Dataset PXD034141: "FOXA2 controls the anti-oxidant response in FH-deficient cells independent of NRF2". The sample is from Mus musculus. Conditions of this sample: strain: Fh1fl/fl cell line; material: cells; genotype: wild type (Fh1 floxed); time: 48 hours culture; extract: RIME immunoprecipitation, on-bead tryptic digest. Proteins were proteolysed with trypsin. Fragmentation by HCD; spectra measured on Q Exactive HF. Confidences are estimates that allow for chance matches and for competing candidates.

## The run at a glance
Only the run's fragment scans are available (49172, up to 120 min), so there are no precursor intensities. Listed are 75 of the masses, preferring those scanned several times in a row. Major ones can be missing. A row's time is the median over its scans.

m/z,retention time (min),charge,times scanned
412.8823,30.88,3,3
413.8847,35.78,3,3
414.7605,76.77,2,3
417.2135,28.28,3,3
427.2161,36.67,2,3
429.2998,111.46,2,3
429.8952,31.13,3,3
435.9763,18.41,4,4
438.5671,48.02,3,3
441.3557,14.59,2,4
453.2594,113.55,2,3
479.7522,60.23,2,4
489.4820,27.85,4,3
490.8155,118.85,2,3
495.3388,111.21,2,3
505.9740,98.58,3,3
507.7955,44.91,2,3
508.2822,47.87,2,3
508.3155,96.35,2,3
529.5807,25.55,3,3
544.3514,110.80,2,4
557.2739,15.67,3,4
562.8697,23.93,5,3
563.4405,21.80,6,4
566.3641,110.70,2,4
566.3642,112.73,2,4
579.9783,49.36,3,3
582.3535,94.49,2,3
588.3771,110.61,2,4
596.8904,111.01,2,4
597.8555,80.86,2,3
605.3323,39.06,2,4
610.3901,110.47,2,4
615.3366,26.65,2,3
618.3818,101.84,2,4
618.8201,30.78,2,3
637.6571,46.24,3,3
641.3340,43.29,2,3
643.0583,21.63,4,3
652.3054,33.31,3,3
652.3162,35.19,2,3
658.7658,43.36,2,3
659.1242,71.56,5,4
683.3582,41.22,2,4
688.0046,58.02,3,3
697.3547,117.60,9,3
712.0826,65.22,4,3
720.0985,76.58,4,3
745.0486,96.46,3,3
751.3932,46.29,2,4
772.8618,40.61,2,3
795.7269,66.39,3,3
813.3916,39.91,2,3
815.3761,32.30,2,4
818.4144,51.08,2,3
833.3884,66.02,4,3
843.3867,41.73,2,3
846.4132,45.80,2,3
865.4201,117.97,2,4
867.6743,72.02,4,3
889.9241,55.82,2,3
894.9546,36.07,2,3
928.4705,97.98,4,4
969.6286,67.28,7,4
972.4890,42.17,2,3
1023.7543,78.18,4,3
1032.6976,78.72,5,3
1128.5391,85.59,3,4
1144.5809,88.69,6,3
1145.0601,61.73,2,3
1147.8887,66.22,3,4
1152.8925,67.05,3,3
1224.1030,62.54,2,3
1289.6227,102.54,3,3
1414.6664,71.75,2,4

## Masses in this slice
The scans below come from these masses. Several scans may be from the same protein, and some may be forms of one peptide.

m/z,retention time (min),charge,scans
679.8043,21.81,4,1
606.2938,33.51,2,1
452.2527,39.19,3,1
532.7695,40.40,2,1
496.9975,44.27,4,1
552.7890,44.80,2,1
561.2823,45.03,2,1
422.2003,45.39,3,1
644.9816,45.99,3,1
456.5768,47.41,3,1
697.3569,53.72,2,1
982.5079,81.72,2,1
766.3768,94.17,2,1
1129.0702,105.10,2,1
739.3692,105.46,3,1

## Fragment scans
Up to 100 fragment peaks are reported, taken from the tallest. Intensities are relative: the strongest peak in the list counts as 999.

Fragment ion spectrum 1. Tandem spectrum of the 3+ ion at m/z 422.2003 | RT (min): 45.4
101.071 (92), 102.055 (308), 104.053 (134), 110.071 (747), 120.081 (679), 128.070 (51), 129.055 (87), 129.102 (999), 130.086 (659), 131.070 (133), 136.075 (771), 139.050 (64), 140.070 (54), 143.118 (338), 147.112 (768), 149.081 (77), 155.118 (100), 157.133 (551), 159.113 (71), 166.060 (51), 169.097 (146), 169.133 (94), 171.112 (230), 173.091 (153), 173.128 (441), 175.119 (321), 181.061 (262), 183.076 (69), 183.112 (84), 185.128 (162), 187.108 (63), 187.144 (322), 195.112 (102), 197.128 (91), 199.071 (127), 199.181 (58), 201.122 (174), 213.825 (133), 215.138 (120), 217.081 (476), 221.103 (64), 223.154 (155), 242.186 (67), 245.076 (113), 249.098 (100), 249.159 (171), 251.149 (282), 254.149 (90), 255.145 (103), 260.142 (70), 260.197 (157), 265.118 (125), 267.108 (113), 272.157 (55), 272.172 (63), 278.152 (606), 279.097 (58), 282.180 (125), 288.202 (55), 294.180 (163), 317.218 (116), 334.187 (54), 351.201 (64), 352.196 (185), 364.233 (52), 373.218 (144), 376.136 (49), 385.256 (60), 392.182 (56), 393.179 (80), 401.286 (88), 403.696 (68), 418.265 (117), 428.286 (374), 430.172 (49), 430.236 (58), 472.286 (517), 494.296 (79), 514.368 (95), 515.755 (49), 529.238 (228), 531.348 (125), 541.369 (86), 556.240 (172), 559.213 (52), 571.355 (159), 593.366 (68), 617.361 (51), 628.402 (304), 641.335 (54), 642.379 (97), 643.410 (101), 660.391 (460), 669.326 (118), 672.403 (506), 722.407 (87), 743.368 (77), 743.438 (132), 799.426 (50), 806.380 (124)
Peptide call: DETIHIYDMK (99%)
Protein: p21-activated protein kinase-interacting protein 1 (Pak1ip1, Q9DCE5)
Peak assignments:
y1-H2O	129.102
Imm-Y	136.075
y1	147.112
Imm-H	110.071
y1-NH3	130.086
y2	278.152
a2	217.081
Imm-E	102.055
int HIYD	529.238
int TIH	352.196
y4	556.240
Imm-M	104.053
y6	806.380
y5	669.326
b2	245.076
y3	393.179
y2-H2O	260.142
y6++	403.696
int IYD	392.182
int TIH-H2O	334.187
int IHI	364.233

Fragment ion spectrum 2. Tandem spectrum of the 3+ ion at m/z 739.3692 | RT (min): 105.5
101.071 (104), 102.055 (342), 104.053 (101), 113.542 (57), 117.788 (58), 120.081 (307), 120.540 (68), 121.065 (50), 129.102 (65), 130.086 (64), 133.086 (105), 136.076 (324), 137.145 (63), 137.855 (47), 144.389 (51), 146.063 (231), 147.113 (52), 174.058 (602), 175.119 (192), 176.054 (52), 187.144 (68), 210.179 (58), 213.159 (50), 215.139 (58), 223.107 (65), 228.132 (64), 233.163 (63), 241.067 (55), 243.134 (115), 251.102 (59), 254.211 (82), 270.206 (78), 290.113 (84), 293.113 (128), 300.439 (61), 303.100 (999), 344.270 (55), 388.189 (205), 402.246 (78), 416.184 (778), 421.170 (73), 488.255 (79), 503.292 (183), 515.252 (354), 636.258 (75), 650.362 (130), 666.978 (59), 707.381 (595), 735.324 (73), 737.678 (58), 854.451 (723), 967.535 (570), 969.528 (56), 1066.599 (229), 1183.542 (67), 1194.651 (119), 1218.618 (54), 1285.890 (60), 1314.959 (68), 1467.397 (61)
Peptide call: [Acetyl]-MELVAGSYEQVLFGFTVQR (99%)
Protein: p21-activated protein kinase-interacting protein 1 (Pak1ip1, Q9DCE5)
Peak assignments:
b2	303.100
b3	416.184
y7	854.451
b1	174.058
y6	707.381
y8	967.535
b4	515.252
Imm-E	102.055
Imm-Y	136.076
Imm-F	120.081
a1	146.063
y9	1066.599
a3	388.189
y1	175.119
y4	503.292
y5	650.362
int YE	293.113
y10	1194.651
int EL	243.134
Imm-Q	101.071
Imm-M	104.053
y3	402.246
int YEQ	421.170
int SY-CO	223.107
int QV	228.132
int SY	251.102
int EL-CO	215.139
int LV	213.159

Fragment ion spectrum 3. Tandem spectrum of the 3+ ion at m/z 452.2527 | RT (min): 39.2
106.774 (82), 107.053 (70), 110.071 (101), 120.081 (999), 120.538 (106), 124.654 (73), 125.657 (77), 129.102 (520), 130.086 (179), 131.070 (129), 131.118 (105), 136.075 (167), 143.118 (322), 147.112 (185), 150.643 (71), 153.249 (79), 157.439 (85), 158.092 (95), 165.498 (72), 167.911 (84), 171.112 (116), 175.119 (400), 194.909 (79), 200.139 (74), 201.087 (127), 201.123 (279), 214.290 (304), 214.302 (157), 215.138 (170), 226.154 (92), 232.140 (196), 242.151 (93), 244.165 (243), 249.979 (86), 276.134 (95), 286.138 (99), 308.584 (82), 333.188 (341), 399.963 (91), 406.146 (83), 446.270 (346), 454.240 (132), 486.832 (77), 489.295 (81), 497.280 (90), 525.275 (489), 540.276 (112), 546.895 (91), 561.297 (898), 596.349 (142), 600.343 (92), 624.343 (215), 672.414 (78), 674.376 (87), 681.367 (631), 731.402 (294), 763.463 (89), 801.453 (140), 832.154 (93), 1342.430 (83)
Peptide call: RPAEAVGIDITGR (99%)
Protein: Centrosomal protein of 44 kDa (Cep44, Q5HZK1)
Peak assignments:
y5	561.297
b7	681.367
b5	525.275
y1	175.119
y4	446.270
y3	333.188
y7	731.402
b6	624.343
y2	232.140
a6	596.349
b4	454.240
int GID	286.138
y1-NH3	158.092
a5	497.280
y6	674.376

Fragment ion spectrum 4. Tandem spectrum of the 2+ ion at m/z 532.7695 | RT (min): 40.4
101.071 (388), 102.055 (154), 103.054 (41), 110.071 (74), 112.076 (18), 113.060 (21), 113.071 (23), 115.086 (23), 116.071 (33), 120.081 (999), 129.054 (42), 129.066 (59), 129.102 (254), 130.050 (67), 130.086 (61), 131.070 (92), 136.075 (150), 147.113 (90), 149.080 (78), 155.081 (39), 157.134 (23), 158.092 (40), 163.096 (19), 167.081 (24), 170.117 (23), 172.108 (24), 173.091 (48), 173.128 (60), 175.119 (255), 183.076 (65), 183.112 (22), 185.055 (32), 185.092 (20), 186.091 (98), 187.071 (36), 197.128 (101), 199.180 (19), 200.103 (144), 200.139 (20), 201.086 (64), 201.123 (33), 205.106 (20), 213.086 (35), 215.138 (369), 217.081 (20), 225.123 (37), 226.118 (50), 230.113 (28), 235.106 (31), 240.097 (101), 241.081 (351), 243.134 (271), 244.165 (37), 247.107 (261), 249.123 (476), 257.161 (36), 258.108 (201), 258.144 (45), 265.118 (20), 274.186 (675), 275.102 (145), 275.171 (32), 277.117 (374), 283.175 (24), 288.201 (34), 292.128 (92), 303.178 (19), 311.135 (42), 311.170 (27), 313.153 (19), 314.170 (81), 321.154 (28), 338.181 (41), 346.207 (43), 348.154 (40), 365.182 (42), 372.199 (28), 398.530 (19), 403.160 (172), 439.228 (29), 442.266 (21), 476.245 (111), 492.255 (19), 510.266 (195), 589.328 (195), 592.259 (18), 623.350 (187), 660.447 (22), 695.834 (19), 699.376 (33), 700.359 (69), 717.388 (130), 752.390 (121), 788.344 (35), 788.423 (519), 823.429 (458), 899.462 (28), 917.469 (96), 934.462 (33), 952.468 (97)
Peptide call: FEAQLSDVR (99%)
Protein: Keratin, type I cytoskeletal 19 (Krt19, P19001) (or a close relative)
Peak assignments:
Imm-F	120.081
y2	274.186
y7	788.423
a2	249.123
Imm-Q	101.071
b2	277.117
y1	175.119
y5	589.328
Imm-E	102.055
y6	717.388
y4	476.245
y8	917.469
y6-NH3	700.359
b3	348.154
y1-NH3	158.092
y2-NH3	257.161
y6-H2O	699.376
y4-NH3++	230.113
y8-H2O	899.462

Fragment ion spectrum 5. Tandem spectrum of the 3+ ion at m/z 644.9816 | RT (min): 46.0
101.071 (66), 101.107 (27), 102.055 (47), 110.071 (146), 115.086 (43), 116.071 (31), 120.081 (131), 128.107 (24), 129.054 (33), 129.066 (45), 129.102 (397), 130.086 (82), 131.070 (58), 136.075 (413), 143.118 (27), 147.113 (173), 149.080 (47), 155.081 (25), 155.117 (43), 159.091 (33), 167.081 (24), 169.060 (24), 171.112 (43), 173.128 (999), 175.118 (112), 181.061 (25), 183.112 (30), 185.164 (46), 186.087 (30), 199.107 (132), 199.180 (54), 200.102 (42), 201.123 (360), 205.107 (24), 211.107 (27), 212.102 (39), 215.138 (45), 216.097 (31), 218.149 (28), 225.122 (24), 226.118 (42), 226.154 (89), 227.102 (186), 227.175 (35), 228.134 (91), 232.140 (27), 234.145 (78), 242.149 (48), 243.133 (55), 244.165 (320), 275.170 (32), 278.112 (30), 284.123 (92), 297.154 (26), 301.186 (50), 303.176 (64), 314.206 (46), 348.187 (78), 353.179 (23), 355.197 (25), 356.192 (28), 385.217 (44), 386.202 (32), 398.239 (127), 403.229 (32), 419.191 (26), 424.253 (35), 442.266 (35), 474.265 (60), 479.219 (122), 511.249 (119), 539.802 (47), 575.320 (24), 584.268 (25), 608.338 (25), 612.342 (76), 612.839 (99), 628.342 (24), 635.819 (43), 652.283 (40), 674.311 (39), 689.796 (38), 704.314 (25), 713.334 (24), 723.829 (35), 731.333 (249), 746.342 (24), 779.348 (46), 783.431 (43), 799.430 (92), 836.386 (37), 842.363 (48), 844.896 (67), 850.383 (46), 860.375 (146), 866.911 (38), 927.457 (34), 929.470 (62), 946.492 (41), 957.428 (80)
Peptide call: SLLEGQEAHYNNLPTPK + a sodium ion in place of a proton (+21.982 Da) (site open) (90%)
Protein: Keratin, type I cytoskeletal 19 (Krt19, P19001) (or a close relative)
Peak assignments:
a2	173.128
Imm-Y	136.075
y1-H2O	129.102
b2	201.123
y2	244.165
y1	147.113
Imm-H	110.071
y2-H2O	226.154
y1-NH3	130.086
Imm-Q	101.071
y8-NH3	929.470
Imm-E	102.055
b8	850.383
b7	779.348
b3	314.206
y7	783.431
y8	946.492
y15++	866.911
b12++	689.796
b15-H2O++	836.386
y4-H2O	424.253
y4	442.266
b2-H2O	183.112
Imm-K	101.107
b13++	746.342

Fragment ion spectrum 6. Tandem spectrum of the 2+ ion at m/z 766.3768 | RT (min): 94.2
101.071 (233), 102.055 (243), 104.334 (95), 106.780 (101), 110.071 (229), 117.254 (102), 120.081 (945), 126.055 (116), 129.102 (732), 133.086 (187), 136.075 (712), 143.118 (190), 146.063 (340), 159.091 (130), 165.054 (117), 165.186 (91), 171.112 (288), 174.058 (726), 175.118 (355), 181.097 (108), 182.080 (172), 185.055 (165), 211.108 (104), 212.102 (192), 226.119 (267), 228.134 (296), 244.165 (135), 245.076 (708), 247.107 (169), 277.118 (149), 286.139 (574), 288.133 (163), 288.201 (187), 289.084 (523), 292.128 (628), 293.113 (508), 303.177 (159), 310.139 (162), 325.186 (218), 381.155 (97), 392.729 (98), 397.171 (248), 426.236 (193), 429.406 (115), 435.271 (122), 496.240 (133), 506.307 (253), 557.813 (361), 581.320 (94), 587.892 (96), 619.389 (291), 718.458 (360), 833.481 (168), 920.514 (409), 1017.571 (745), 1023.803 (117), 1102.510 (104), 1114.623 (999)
Peptide call: [Acetyl]-MDEPPSDVLAFLR (99%)
Protein: Surfeit locus protein 2 (Surf2, P09926)
Peak assignments:
y10	1114.623
Imm-F	120.081
y9	1017.571
b1	174.058
int DE	245.076
b2	289.084
y8	920.514
y10++	557.813
y6	718.458
y1	175.118
a1	146.063
y5	619.389
y4	506.307
int PPSD	397.171
Imm-E	102.055
y2	288.201
y7	833.481
int PPSDV	496.240
y3	435.271

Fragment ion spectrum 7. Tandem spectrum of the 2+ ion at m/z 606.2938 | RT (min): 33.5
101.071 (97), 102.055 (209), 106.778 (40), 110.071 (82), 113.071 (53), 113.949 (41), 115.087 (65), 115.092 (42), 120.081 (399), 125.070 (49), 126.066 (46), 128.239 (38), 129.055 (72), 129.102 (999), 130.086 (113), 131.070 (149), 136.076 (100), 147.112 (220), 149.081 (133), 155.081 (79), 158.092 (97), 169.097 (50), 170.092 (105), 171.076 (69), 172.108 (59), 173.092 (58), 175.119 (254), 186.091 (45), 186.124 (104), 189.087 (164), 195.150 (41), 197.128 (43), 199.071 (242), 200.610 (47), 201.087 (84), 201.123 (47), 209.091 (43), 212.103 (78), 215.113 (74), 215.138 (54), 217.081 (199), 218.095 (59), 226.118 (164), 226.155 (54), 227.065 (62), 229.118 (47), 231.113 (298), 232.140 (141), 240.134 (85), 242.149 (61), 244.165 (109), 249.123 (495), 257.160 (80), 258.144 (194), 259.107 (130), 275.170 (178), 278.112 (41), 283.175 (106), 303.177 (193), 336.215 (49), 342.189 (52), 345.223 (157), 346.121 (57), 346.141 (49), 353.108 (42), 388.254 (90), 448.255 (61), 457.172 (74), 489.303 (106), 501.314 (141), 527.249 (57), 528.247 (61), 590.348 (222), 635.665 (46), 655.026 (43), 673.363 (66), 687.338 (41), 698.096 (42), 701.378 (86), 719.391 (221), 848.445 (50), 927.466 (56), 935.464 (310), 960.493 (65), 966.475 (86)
Peptide call: EFSEETTIQK (99%)
Protein: Centrosomal protein of 44 kDa (Cep44, Q5HZK1)
Peak assignments:
y1-H2O	129.102
a2	249.123
Imm-F	120.081
y8	935.464
y5	590.348
y6	719.391
y1	147.112
a1	102.055
y2-NH3	258.144
y2	275.170
b2-H2O	259.107
y1-NH3	130.086
y4	489.303
Imm-Q	101.071
y3	388.254
y6-H2O	701.378
y2-H2O	257.160
int SEE	346.121
b3-H2O	346.141

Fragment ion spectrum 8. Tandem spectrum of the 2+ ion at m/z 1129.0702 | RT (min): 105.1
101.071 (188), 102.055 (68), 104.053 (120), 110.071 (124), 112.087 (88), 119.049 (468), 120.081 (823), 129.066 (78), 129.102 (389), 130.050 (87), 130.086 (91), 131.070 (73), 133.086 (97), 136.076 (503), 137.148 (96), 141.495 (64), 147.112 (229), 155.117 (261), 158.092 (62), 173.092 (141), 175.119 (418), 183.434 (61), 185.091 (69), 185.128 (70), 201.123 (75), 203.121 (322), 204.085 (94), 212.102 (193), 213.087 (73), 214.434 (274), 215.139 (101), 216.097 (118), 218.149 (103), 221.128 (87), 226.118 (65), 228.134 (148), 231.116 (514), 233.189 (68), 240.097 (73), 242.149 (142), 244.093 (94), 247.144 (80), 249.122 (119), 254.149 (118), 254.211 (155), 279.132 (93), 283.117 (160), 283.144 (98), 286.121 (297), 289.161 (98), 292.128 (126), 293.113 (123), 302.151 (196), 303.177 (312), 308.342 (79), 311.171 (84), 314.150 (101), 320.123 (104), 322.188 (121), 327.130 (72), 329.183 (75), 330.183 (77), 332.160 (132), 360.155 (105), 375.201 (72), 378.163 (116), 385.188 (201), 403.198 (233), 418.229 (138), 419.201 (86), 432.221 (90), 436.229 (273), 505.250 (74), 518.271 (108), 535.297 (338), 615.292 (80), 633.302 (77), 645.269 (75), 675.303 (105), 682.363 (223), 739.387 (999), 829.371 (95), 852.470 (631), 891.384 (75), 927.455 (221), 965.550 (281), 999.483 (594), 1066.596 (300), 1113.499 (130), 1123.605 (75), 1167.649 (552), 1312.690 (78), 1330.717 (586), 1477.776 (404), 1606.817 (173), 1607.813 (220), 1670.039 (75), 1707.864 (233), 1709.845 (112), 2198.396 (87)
Peptide call: VMATFTEFYTTLLGFVNFR (99%)
Protein: Pescadillo homolog (Pes1, Q9EQ61)
Peak assignments:
y6	739.387
Imm-F	120.081
y7	852.470
y11	1330.717
y10	1167.649
b2	231.116
Imm-Y	136.076
y1	175.119
y12	1477.776
y4	535.297
a2	203.121
y9	1066.596
y8	965.550
y3	436.229
y14	1707.864
b4	403.198
y5	682.363
y13 iso1	1607.813
b4-H2O	385.188
b3	302.151
y13	1606.817
int AT	173.092
y2	322.188
Imm-M	104.053
int TF	249.122
int FTE	378.163
y4-NH3	518.271
int FTE-H2O	360.155
int TL	215.139
Imm-R-NH3	112.087
int TF-CO	221.128
y3-NH3	419.201
int FV	247.144
y11-H2O	1312.690
b6-H2O	633.302
Imm-E	102.055
y1-NH3	158.092

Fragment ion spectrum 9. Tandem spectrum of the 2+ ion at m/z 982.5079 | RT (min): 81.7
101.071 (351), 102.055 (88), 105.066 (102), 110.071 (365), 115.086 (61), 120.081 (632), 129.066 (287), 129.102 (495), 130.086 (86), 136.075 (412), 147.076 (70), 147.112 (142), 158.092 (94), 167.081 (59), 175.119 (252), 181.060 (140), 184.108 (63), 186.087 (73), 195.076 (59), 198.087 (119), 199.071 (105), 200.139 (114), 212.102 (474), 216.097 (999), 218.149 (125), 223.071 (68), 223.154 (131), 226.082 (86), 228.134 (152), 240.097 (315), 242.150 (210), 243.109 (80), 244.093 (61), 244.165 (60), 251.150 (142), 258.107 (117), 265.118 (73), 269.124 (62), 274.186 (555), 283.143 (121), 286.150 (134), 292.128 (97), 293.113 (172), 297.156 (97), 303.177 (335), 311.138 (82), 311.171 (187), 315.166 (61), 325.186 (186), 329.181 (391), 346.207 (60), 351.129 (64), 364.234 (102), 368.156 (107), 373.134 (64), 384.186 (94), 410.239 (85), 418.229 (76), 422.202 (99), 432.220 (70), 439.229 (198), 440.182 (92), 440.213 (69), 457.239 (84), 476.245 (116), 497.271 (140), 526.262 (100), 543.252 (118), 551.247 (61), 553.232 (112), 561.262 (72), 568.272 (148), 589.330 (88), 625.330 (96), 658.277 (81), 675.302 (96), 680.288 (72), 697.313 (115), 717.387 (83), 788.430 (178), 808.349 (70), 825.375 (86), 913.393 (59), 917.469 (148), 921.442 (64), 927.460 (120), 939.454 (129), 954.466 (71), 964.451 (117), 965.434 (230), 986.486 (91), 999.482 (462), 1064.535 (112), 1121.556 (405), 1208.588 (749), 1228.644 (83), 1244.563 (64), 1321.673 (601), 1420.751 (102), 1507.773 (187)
Against scan 4, this peptide measures about 899.48 Da heavier. Recurring here: scan 4's y1, y2, y4, y5, y6, y7 and y8.
Peptide call: SQIQSVISGFEAQLSDVR (99%)
Protein: Keratin, type I cytoskeletal 19 (Krt19, P19001) (or a close relative)
Peak assignments:
b2	216.097
y11	1208.588
Imm-F	120.081
y12	1321.673
y2	274.186
y10	1121.556
b3	329.181
Imm-Q	101.071
y1	175.119
b4-H2O	439.229
y14	1507.773
b3-H2O	311.171
y7	788.430
y8	917.469
b2-H2O	198.087
y4	476.245
y9	1064.535
b2-NH3	199.071
y13	1420.751
b5-H2O	526.262
int QSV-H2O	297.156
int SGF	292.128
b6-H2O	625.330
y1-NH3	158.092
y5	589.330
Imm-E	102.055
b4	457.239
y6	717.387
b4-NH3	440.213
int QSV	315.166

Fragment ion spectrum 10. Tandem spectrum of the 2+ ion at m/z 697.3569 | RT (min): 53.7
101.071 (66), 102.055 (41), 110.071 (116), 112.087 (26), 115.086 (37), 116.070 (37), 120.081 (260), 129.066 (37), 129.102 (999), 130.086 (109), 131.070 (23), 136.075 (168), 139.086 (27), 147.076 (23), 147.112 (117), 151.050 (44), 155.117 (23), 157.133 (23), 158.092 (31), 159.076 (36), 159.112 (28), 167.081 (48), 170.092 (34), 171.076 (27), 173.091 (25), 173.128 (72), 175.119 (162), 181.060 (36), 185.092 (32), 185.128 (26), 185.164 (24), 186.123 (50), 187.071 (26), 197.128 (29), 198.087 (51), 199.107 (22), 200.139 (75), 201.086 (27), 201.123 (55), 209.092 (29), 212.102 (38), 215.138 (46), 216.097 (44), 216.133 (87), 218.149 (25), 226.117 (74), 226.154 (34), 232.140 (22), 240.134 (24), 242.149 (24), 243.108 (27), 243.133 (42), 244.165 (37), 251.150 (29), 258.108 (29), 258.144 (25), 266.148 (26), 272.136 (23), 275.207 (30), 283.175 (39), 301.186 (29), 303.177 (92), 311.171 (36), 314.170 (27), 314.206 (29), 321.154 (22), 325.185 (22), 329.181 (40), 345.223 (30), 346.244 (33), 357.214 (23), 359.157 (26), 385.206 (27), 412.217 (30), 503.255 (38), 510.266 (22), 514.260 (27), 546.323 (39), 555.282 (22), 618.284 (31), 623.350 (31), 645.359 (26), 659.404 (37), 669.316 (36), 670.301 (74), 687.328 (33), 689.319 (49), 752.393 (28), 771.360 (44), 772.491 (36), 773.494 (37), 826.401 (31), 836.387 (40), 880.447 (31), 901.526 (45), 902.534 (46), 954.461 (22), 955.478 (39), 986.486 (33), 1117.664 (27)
Peptide call: [Formyl]-SRLEQEIATYR (25%) or S[Formyl]RLEQEIATYR (10%)
The doubt is over which residue is modified.
Protein: Keratin, type I cytoskeletal 19 (Krt19, P19001) (or a close relative), if the peptide is right
Peak assignments for the leading candidate:
Imm-Y	136.075
y1	175.119
y5-H2O++	303.177
Imm-Q	101.071
b6	771.360
Imm-E	102.055
b8	955.478
y1-NH3	158.092
y7	880.447
y5	623.350
y6	752.393
b4	514.260
Imm-R-NH3	112.087
b2	272.136
y4	510.266
y2-NH3	321.154

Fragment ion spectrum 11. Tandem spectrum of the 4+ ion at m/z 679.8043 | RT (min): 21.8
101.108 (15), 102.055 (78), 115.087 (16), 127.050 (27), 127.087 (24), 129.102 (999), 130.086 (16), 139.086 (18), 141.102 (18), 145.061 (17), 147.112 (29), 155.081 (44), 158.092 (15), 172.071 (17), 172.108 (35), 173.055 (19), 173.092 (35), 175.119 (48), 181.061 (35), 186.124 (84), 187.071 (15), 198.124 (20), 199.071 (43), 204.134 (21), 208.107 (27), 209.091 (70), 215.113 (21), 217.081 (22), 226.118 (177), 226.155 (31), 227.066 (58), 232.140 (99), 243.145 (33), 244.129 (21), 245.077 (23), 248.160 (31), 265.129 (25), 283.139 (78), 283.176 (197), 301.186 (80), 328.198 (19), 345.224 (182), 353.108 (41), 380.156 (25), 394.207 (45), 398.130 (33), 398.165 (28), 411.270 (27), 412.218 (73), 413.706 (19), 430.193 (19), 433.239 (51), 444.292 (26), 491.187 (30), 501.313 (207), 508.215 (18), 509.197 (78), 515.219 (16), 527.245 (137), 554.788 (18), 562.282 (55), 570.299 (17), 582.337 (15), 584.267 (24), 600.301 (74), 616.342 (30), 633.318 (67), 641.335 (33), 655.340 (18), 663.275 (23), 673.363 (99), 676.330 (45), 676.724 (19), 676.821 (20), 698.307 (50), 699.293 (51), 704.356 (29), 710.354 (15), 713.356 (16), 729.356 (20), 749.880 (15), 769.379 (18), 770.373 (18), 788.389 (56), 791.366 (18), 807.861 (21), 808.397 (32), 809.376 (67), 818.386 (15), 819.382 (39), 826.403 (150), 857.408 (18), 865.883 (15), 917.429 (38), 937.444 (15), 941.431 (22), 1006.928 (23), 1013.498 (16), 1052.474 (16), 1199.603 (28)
Peptide call: KAQGGQASEEGADRN[Deamidated]GGPGEDAAEGQTK (80%)
Protein: Cell growth-regulating nucleolar protein (Lyar, Q08288), if the peptide is right
Peak assignments:
y1-H2O	129.102
Imm-E	102.055
y6	633.318
y5	562.282
y4	433.239
y8	819.382
b7	641.335
y2	248.160
y7	704.356
y1	147.112
b21++	1006.928
b17++	807.861
b3	328.198
b9	857.408
b6	570.299
y1-NH3	130.086
b8-H2O	710.354
a1	101.108
y18++	865.883

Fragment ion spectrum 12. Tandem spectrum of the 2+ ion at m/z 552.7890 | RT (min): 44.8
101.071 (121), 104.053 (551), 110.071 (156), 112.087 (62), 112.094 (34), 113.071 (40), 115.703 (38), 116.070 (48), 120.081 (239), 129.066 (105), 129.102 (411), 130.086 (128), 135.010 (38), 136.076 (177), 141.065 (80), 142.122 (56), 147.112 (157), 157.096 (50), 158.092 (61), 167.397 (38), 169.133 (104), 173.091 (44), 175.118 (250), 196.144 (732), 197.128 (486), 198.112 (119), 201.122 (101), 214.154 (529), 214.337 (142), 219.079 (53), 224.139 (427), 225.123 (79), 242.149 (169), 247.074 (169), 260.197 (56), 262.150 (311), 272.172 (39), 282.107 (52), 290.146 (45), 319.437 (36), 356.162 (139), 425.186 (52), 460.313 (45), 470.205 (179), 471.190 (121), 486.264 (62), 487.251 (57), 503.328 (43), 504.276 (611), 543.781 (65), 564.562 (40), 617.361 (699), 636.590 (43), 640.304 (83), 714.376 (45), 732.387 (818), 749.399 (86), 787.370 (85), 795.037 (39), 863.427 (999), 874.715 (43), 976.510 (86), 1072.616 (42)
Peptide call: QLMDIK[Glutaryl]SR (90%)
Protein: Keratin, type I cytoskeletal 19 (Krt19, P19001) (or a close relative)
Peak assignments:
y6	863.427
y5	732.387
y4	617.361
y3	504.276
Imm-M	104.053
a2	214.154
b2-H2O	224.139
y2	262.150
y1	175.118
b4-H2O	470.205
int MD	247.074
b2	242.149
b3-NH3	356.162
a1	101.071
b4-NH3	471.190
y7	976.510
b2-NH3	225.123
precursor-H2O++	543.781
Imm-R-NH3	112.087
y3-H2O	486.264
y1-NH3	158.092
y3-NH3	487.251
int MD-CO	219.079
y5-H2O	714.376

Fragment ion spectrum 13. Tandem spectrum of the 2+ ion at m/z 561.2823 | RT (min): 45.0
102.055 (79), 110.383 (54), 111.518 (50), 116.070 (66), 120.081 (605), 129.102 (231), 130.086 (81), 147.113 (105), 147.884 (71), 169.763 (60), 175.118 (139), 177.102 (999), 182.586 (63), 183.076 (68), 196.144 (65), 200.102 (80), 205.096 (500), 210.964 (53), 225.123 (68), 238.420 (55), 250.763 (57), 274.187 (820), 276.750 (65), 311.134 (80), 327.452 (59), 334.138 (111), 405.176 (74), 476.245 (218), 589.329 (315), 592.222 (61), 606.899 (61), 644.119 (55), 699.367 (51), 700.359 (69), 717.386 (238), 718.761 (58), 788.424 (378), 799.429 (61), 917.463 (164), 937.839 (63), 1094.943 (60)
Compared with scan 4, this peptide measures about 57.03 Da heavier. Shared peaks include scan 4's y1, y2, y4, y5, y6, y7 and y8. Shifted by that mass: scan 4's b2 to 334.138 (b3 here), b3 to 405.176 (b4 here).
Peptide call: GFEAQLSDVR (99%)
Protein: Keratin, type I cytoskeletal 19 (Krt19, P19001) (or a close relative)
Peak assignments:
a2	177.102
y2	274.187
Imm-F	120.081
b2	205.096
y7	788.424
y5	589.329
y6	717.386
y4	476.245
y8	917.463
y1	175.118
b3	334.138
int AQ	200.102
Imm-E	102.055
b4	405.176
y6-NH3	700.359

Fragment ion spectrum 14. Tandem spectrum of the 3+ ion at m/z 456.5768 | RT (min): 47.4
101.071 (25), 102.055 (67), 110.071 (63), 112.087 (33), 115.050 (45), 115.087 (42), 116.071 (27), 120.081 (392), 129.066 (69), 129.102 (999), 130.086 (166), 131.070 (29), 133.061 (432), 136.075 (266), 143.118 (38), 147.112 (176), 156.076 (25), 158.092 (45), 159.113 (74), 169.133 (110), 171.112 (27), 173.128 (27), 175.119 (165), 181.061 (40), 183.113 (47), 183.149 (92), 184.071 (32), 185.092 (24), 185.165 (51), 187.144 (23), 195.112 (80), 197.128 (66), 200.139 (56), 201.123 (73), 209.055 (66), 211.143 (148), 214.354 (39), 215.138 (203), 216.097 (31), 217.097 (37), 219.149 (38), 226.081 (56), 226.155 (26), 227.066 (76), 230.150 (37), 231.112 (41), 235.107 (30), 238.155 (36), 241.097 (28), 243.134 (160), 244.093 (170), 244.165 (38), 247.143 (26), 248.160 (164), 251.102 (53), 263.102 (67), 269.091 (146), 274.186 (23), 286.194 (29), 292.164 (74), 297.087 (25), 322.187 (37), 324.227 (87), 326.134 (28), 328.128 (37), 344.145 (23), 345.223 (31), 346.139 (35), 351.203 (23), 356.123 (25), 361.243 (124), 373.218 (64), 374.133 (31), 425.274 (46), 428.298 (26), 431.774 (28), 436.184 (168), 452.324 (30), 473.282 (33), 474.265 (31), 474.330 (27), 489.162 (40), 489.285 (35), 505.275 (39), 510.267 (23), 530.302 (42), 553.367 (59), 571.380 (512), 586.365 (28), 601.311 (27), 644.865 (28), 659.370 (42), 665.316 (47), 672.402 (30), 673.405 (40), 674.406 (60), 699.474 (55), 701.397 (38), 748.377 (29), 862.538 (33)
Peptide call: DQFDYKPILTK (99%)
Protein: Centrosomal protein of 44 kDa (Cep44, Q5HZK1)
Peak assignments:
y1-H2O	129.102
y5	571.380
Imm-F	120.081
Imm-Y	136.075
y1	147.112
b2	244.093
y1-NH3	130.086
y2	248.160
y3	361.243
int PIL	324.227
b2-NH3	227.066
y5-H2O	553.367
b2-H2O	226.081
y6	699.474
int PILT	425.274
b4-NH3	489.162
y2-H2O	230.150
y8++	489.285
y7	862.538
b3-NH3	374.133
a2	216.097
int KPIL	452.324
y5++	286.194
y7++	431.774
y4	474.330
y2-NH3++	116.071
Imm-Q	101.071

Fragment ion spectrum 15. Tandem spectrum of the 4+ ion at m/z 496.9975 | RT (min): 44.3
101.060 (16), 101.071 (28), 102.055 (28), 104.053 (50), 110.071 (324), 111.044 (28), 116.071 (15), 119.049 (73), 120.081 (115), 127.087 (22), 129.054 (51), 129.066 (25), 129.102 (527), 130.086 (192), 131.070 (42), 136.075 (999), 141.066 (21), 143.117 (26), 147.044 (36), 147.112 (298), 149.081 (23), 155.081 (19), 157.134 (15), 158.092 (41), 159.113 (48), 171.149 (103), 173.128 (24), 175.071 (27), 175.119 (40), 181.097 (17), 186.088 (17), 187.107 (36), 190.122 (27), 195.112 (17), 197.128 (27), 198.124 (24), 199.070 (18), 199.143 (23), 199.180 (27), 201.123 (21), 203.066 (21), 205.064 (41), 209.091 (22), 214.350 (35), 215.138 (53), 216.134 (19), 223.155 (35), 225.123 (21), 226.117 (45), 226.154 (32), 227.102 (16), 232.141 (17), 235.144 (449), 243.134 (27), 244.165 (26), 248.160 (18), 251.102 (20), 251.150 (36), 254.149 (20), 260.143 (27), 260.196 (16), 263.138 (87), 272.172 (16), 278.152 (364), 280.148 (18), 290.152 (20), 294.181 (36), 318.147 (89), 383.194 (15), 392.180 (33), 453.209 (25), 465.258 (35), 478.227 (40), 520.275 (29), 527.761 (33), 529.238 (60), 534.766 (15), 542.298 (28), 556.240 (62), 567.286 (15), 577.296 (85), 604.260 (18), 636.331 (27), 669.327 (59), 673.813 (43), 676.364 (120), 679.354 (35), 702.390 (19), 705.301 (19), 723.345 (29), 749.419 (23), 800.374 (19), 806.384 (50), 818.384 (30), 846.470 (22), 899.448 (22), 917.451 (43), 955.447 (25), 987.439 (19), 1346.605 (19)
Relative to scan 1, the neutral mass is about 720.38 Da heavier. Shared peaks include that scan's y1, y2, y4, y5 and y6.
Peptide call: YVVSGSKDETIHIYDMK (90%)
Protein: p21-activated protein kinase-interacting protein 1 (Pak1ip1, Q9DCE5)
Peak assignments:
Imm-Y	136.075
y1-H2O	129.102
a2	235.144
y2	278.152
Imm-H	110.071
y1	147.112
y1-NH3	130.086
int VV-CO	171.149
b2	263.138
y4	556.240
int HIYD	529.238
y5	669.327
int TI	215.138
Imm-M	104.053
y6	806.384
int VS-CO	159.113
int IH	251.150
int VS	187.107
int IH-CO	223.155
int IYD	392.180
Imm-E	102.055
y2-H2O	260.143
int TI-H2O	197.128
int SK-H2O	198.124
int VV	199.143
int SK	216.134
Likely co-fragmented peptide: M[Oxidation]GIVGPEFK/2 at m/z 497.26, with b2 205.064, y2 294.181, b3 318.147, y4 520.275, y5 577.296, y6 676.364, y8 846.470

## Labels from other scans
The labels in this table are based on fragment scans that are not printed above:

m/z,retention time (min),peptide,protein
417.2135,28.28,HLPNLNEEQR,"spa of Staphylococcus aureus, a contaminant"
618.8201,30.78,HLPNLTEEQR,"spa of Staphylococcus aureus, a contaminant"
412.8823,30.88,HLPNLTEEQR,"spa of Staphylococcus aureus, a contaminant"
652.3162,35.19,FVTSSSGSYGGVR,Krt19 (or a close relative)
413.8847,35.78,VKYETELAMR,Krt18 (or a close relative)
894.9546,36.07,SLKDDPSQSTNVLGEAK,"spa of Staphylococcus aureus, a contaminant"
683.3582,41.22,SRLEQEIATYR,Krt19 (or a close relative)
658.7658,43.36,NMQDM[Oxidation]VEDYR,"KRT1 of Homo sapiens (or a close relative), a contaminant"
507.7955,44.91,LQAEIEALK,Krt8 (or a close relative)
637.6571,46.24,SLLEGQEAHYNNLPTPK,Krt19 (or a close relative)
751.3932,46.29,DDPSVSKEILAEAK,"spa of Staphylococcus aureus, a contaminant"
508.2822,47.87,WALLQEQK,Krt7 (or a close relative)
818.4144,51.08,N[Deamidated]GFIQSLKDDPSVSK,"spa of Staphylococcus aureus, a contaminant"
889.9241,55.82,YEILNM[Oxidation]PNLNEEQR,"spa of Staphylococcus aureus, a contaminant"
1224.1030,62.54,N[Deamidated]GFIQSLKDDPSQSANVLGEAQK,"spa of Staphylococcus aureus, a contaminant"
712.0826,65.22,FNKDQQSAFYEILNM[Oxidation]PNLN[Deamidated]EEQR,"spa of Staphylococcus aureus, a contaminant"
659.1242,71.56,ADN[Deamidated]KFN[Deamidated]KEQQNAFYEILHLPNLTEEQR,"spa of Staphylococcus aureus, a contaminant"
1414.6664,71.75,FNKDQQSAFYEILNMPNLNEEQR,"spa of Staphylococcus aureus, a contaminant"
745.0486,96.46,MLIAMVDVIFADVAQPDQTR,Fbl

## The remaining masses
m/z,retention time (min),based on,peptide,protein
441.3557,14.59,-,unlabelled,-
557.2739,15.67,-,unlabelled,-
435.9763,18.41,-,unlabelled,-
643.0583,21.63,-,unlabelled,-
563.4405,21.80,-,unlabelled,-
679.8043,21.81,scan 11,KAQGGQASEEGADRN[Deamidated]GGPGEDAAEGQTK (uncertain),"Lyar, if the peptide is right"
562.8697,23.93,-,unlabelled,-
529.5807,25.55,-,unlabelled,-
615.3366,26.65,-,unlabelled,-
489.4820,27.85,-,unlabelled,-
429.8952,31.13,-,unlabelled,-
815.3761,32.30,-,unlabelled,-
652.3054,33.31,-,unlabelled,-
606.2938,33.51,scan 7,EFSEETTIQK,Cep44
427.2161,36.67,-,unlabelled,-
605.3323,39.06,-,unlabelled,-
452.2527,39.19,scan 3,RPAEAVGIDITGR,Cep44
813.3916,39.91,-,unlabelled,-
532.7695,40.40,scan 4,FEAQLSDVR,Krt19 (or a close relative)
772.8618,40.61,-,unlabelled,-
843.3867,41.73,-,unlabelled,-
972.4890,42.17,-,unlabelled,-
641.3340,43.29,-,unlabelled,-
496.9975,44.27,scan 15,YVVSGSKDETIHIYDMK,Pak1ip1
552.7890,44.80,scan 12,QLMDIK[Glutaryl]SR,Krt19 (or a close relative)
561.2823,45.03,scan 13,GFEAQLSDVR,Krt19 (or a close relative)
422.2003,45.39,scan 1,DETIHIYDMK,Pak1ip1
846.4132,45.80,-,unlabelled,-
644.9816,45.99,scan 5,SLLEGQEAHYNNLPTPK with a sodium ion in place of a proton (+21.982 Da); the site is not settled,Krt19 (or a close relative)
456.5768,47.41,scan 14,DQFDYKPILTK,Cep44
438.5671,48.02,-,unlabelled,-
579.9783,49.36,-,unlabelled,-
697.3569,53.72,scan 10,[Formyl]-SRLEQEIATYR (only a guess),"Krt19 (or a close relative), if the peptide is right"
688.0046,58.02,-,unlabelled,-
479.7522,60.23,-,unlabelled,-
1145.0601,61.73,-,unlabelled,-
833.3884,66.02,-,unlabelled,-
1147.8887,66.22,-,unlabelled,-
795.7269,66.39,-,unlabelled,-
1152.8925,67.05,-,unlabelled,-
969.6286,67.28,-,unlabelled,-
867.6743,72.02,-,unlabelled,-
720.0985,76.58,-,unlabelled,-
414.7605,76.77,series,"likely a PEG-type polymer or detergent, one of a series with steps of C2H4O",-
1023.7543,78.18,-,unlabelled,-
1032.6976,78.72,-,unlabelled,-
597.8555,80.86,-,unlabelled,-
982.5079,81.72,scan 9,SQIQSVISGFEAQLSDVR,Krt19 (or a close relative)
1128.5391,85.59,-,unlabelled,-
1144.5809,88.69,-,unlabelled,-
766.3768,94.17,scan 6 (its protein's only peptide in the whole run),[Acetyl]-MDEPPSDVLAFLR,Surf2 (rests on one peptide)
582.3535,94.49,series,"likely a PEG-type polymer or detergent, one of a series with steps of C2H4O",-
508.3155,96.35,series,"likely a PEG-type polymer or detergent, one of a series with steps of C2H4O",-
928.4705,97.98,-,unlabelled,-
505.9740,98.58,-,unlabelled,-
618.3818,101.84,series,"likely a PEG-type polymer or detergent, one of a series with steps of C2H4O",-
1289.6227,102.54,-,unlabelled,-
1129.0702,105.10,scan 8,VMATFTEFYTTLLGFVNFR,Pes1
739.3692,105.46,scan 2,[Acetyl]-MELVAGSYEQVLFGFTVQR,Pak1ip1
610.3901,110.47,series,"likely a PEG-type polymer or detergent, one of a series with steps of C2H4O",-
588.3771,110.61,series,"likely a PEG-type polymer or detergent, one of a series with steps of C2H4O",-
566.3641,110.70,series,"likely a PEG-type polymer or detergent, one of a series with steps of C2H4O",-
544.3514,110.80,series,"likely a PEG-type polymer or detergent, one of a series with steps of C2H4O",-
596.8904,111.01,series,"likely a PEG-type polymer or detergent, one of a series with steps of C2H4O",-
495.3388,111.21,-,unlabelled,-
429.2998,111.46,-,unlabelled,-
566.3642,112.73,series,"likely a PEG-type polymer or detergent, one of a series with steps of C2H4O",-
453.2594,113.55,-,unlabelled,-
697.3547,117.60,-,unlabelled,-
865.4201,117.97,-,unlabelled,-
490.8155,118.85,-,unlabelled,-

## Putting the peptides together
- Scans 1, 2 and 15: 3 peptides of p21-activated protein kinase-interacting protein 1 (Pak1ip1, Q9DCE5). These scans cover residues 1-19 and 54-70 of its 382 residues.
- Scans 3, 7 and 14: 3 peptides of Centrosomal protein of 44 kDa (Cep44, Q5HZK1). These scans cover residues 83-93, 151-163 and 357-366 of its 386 residues.
- Scans 4, 5, 9, 12 and 13: 5 peptides of Keratin, type I cytoskeletal 19 (Krt19, P19001). These scans cover residues 339-356, 368-375 and 385-401 of its 403 residues. Scan 10 may belong here too.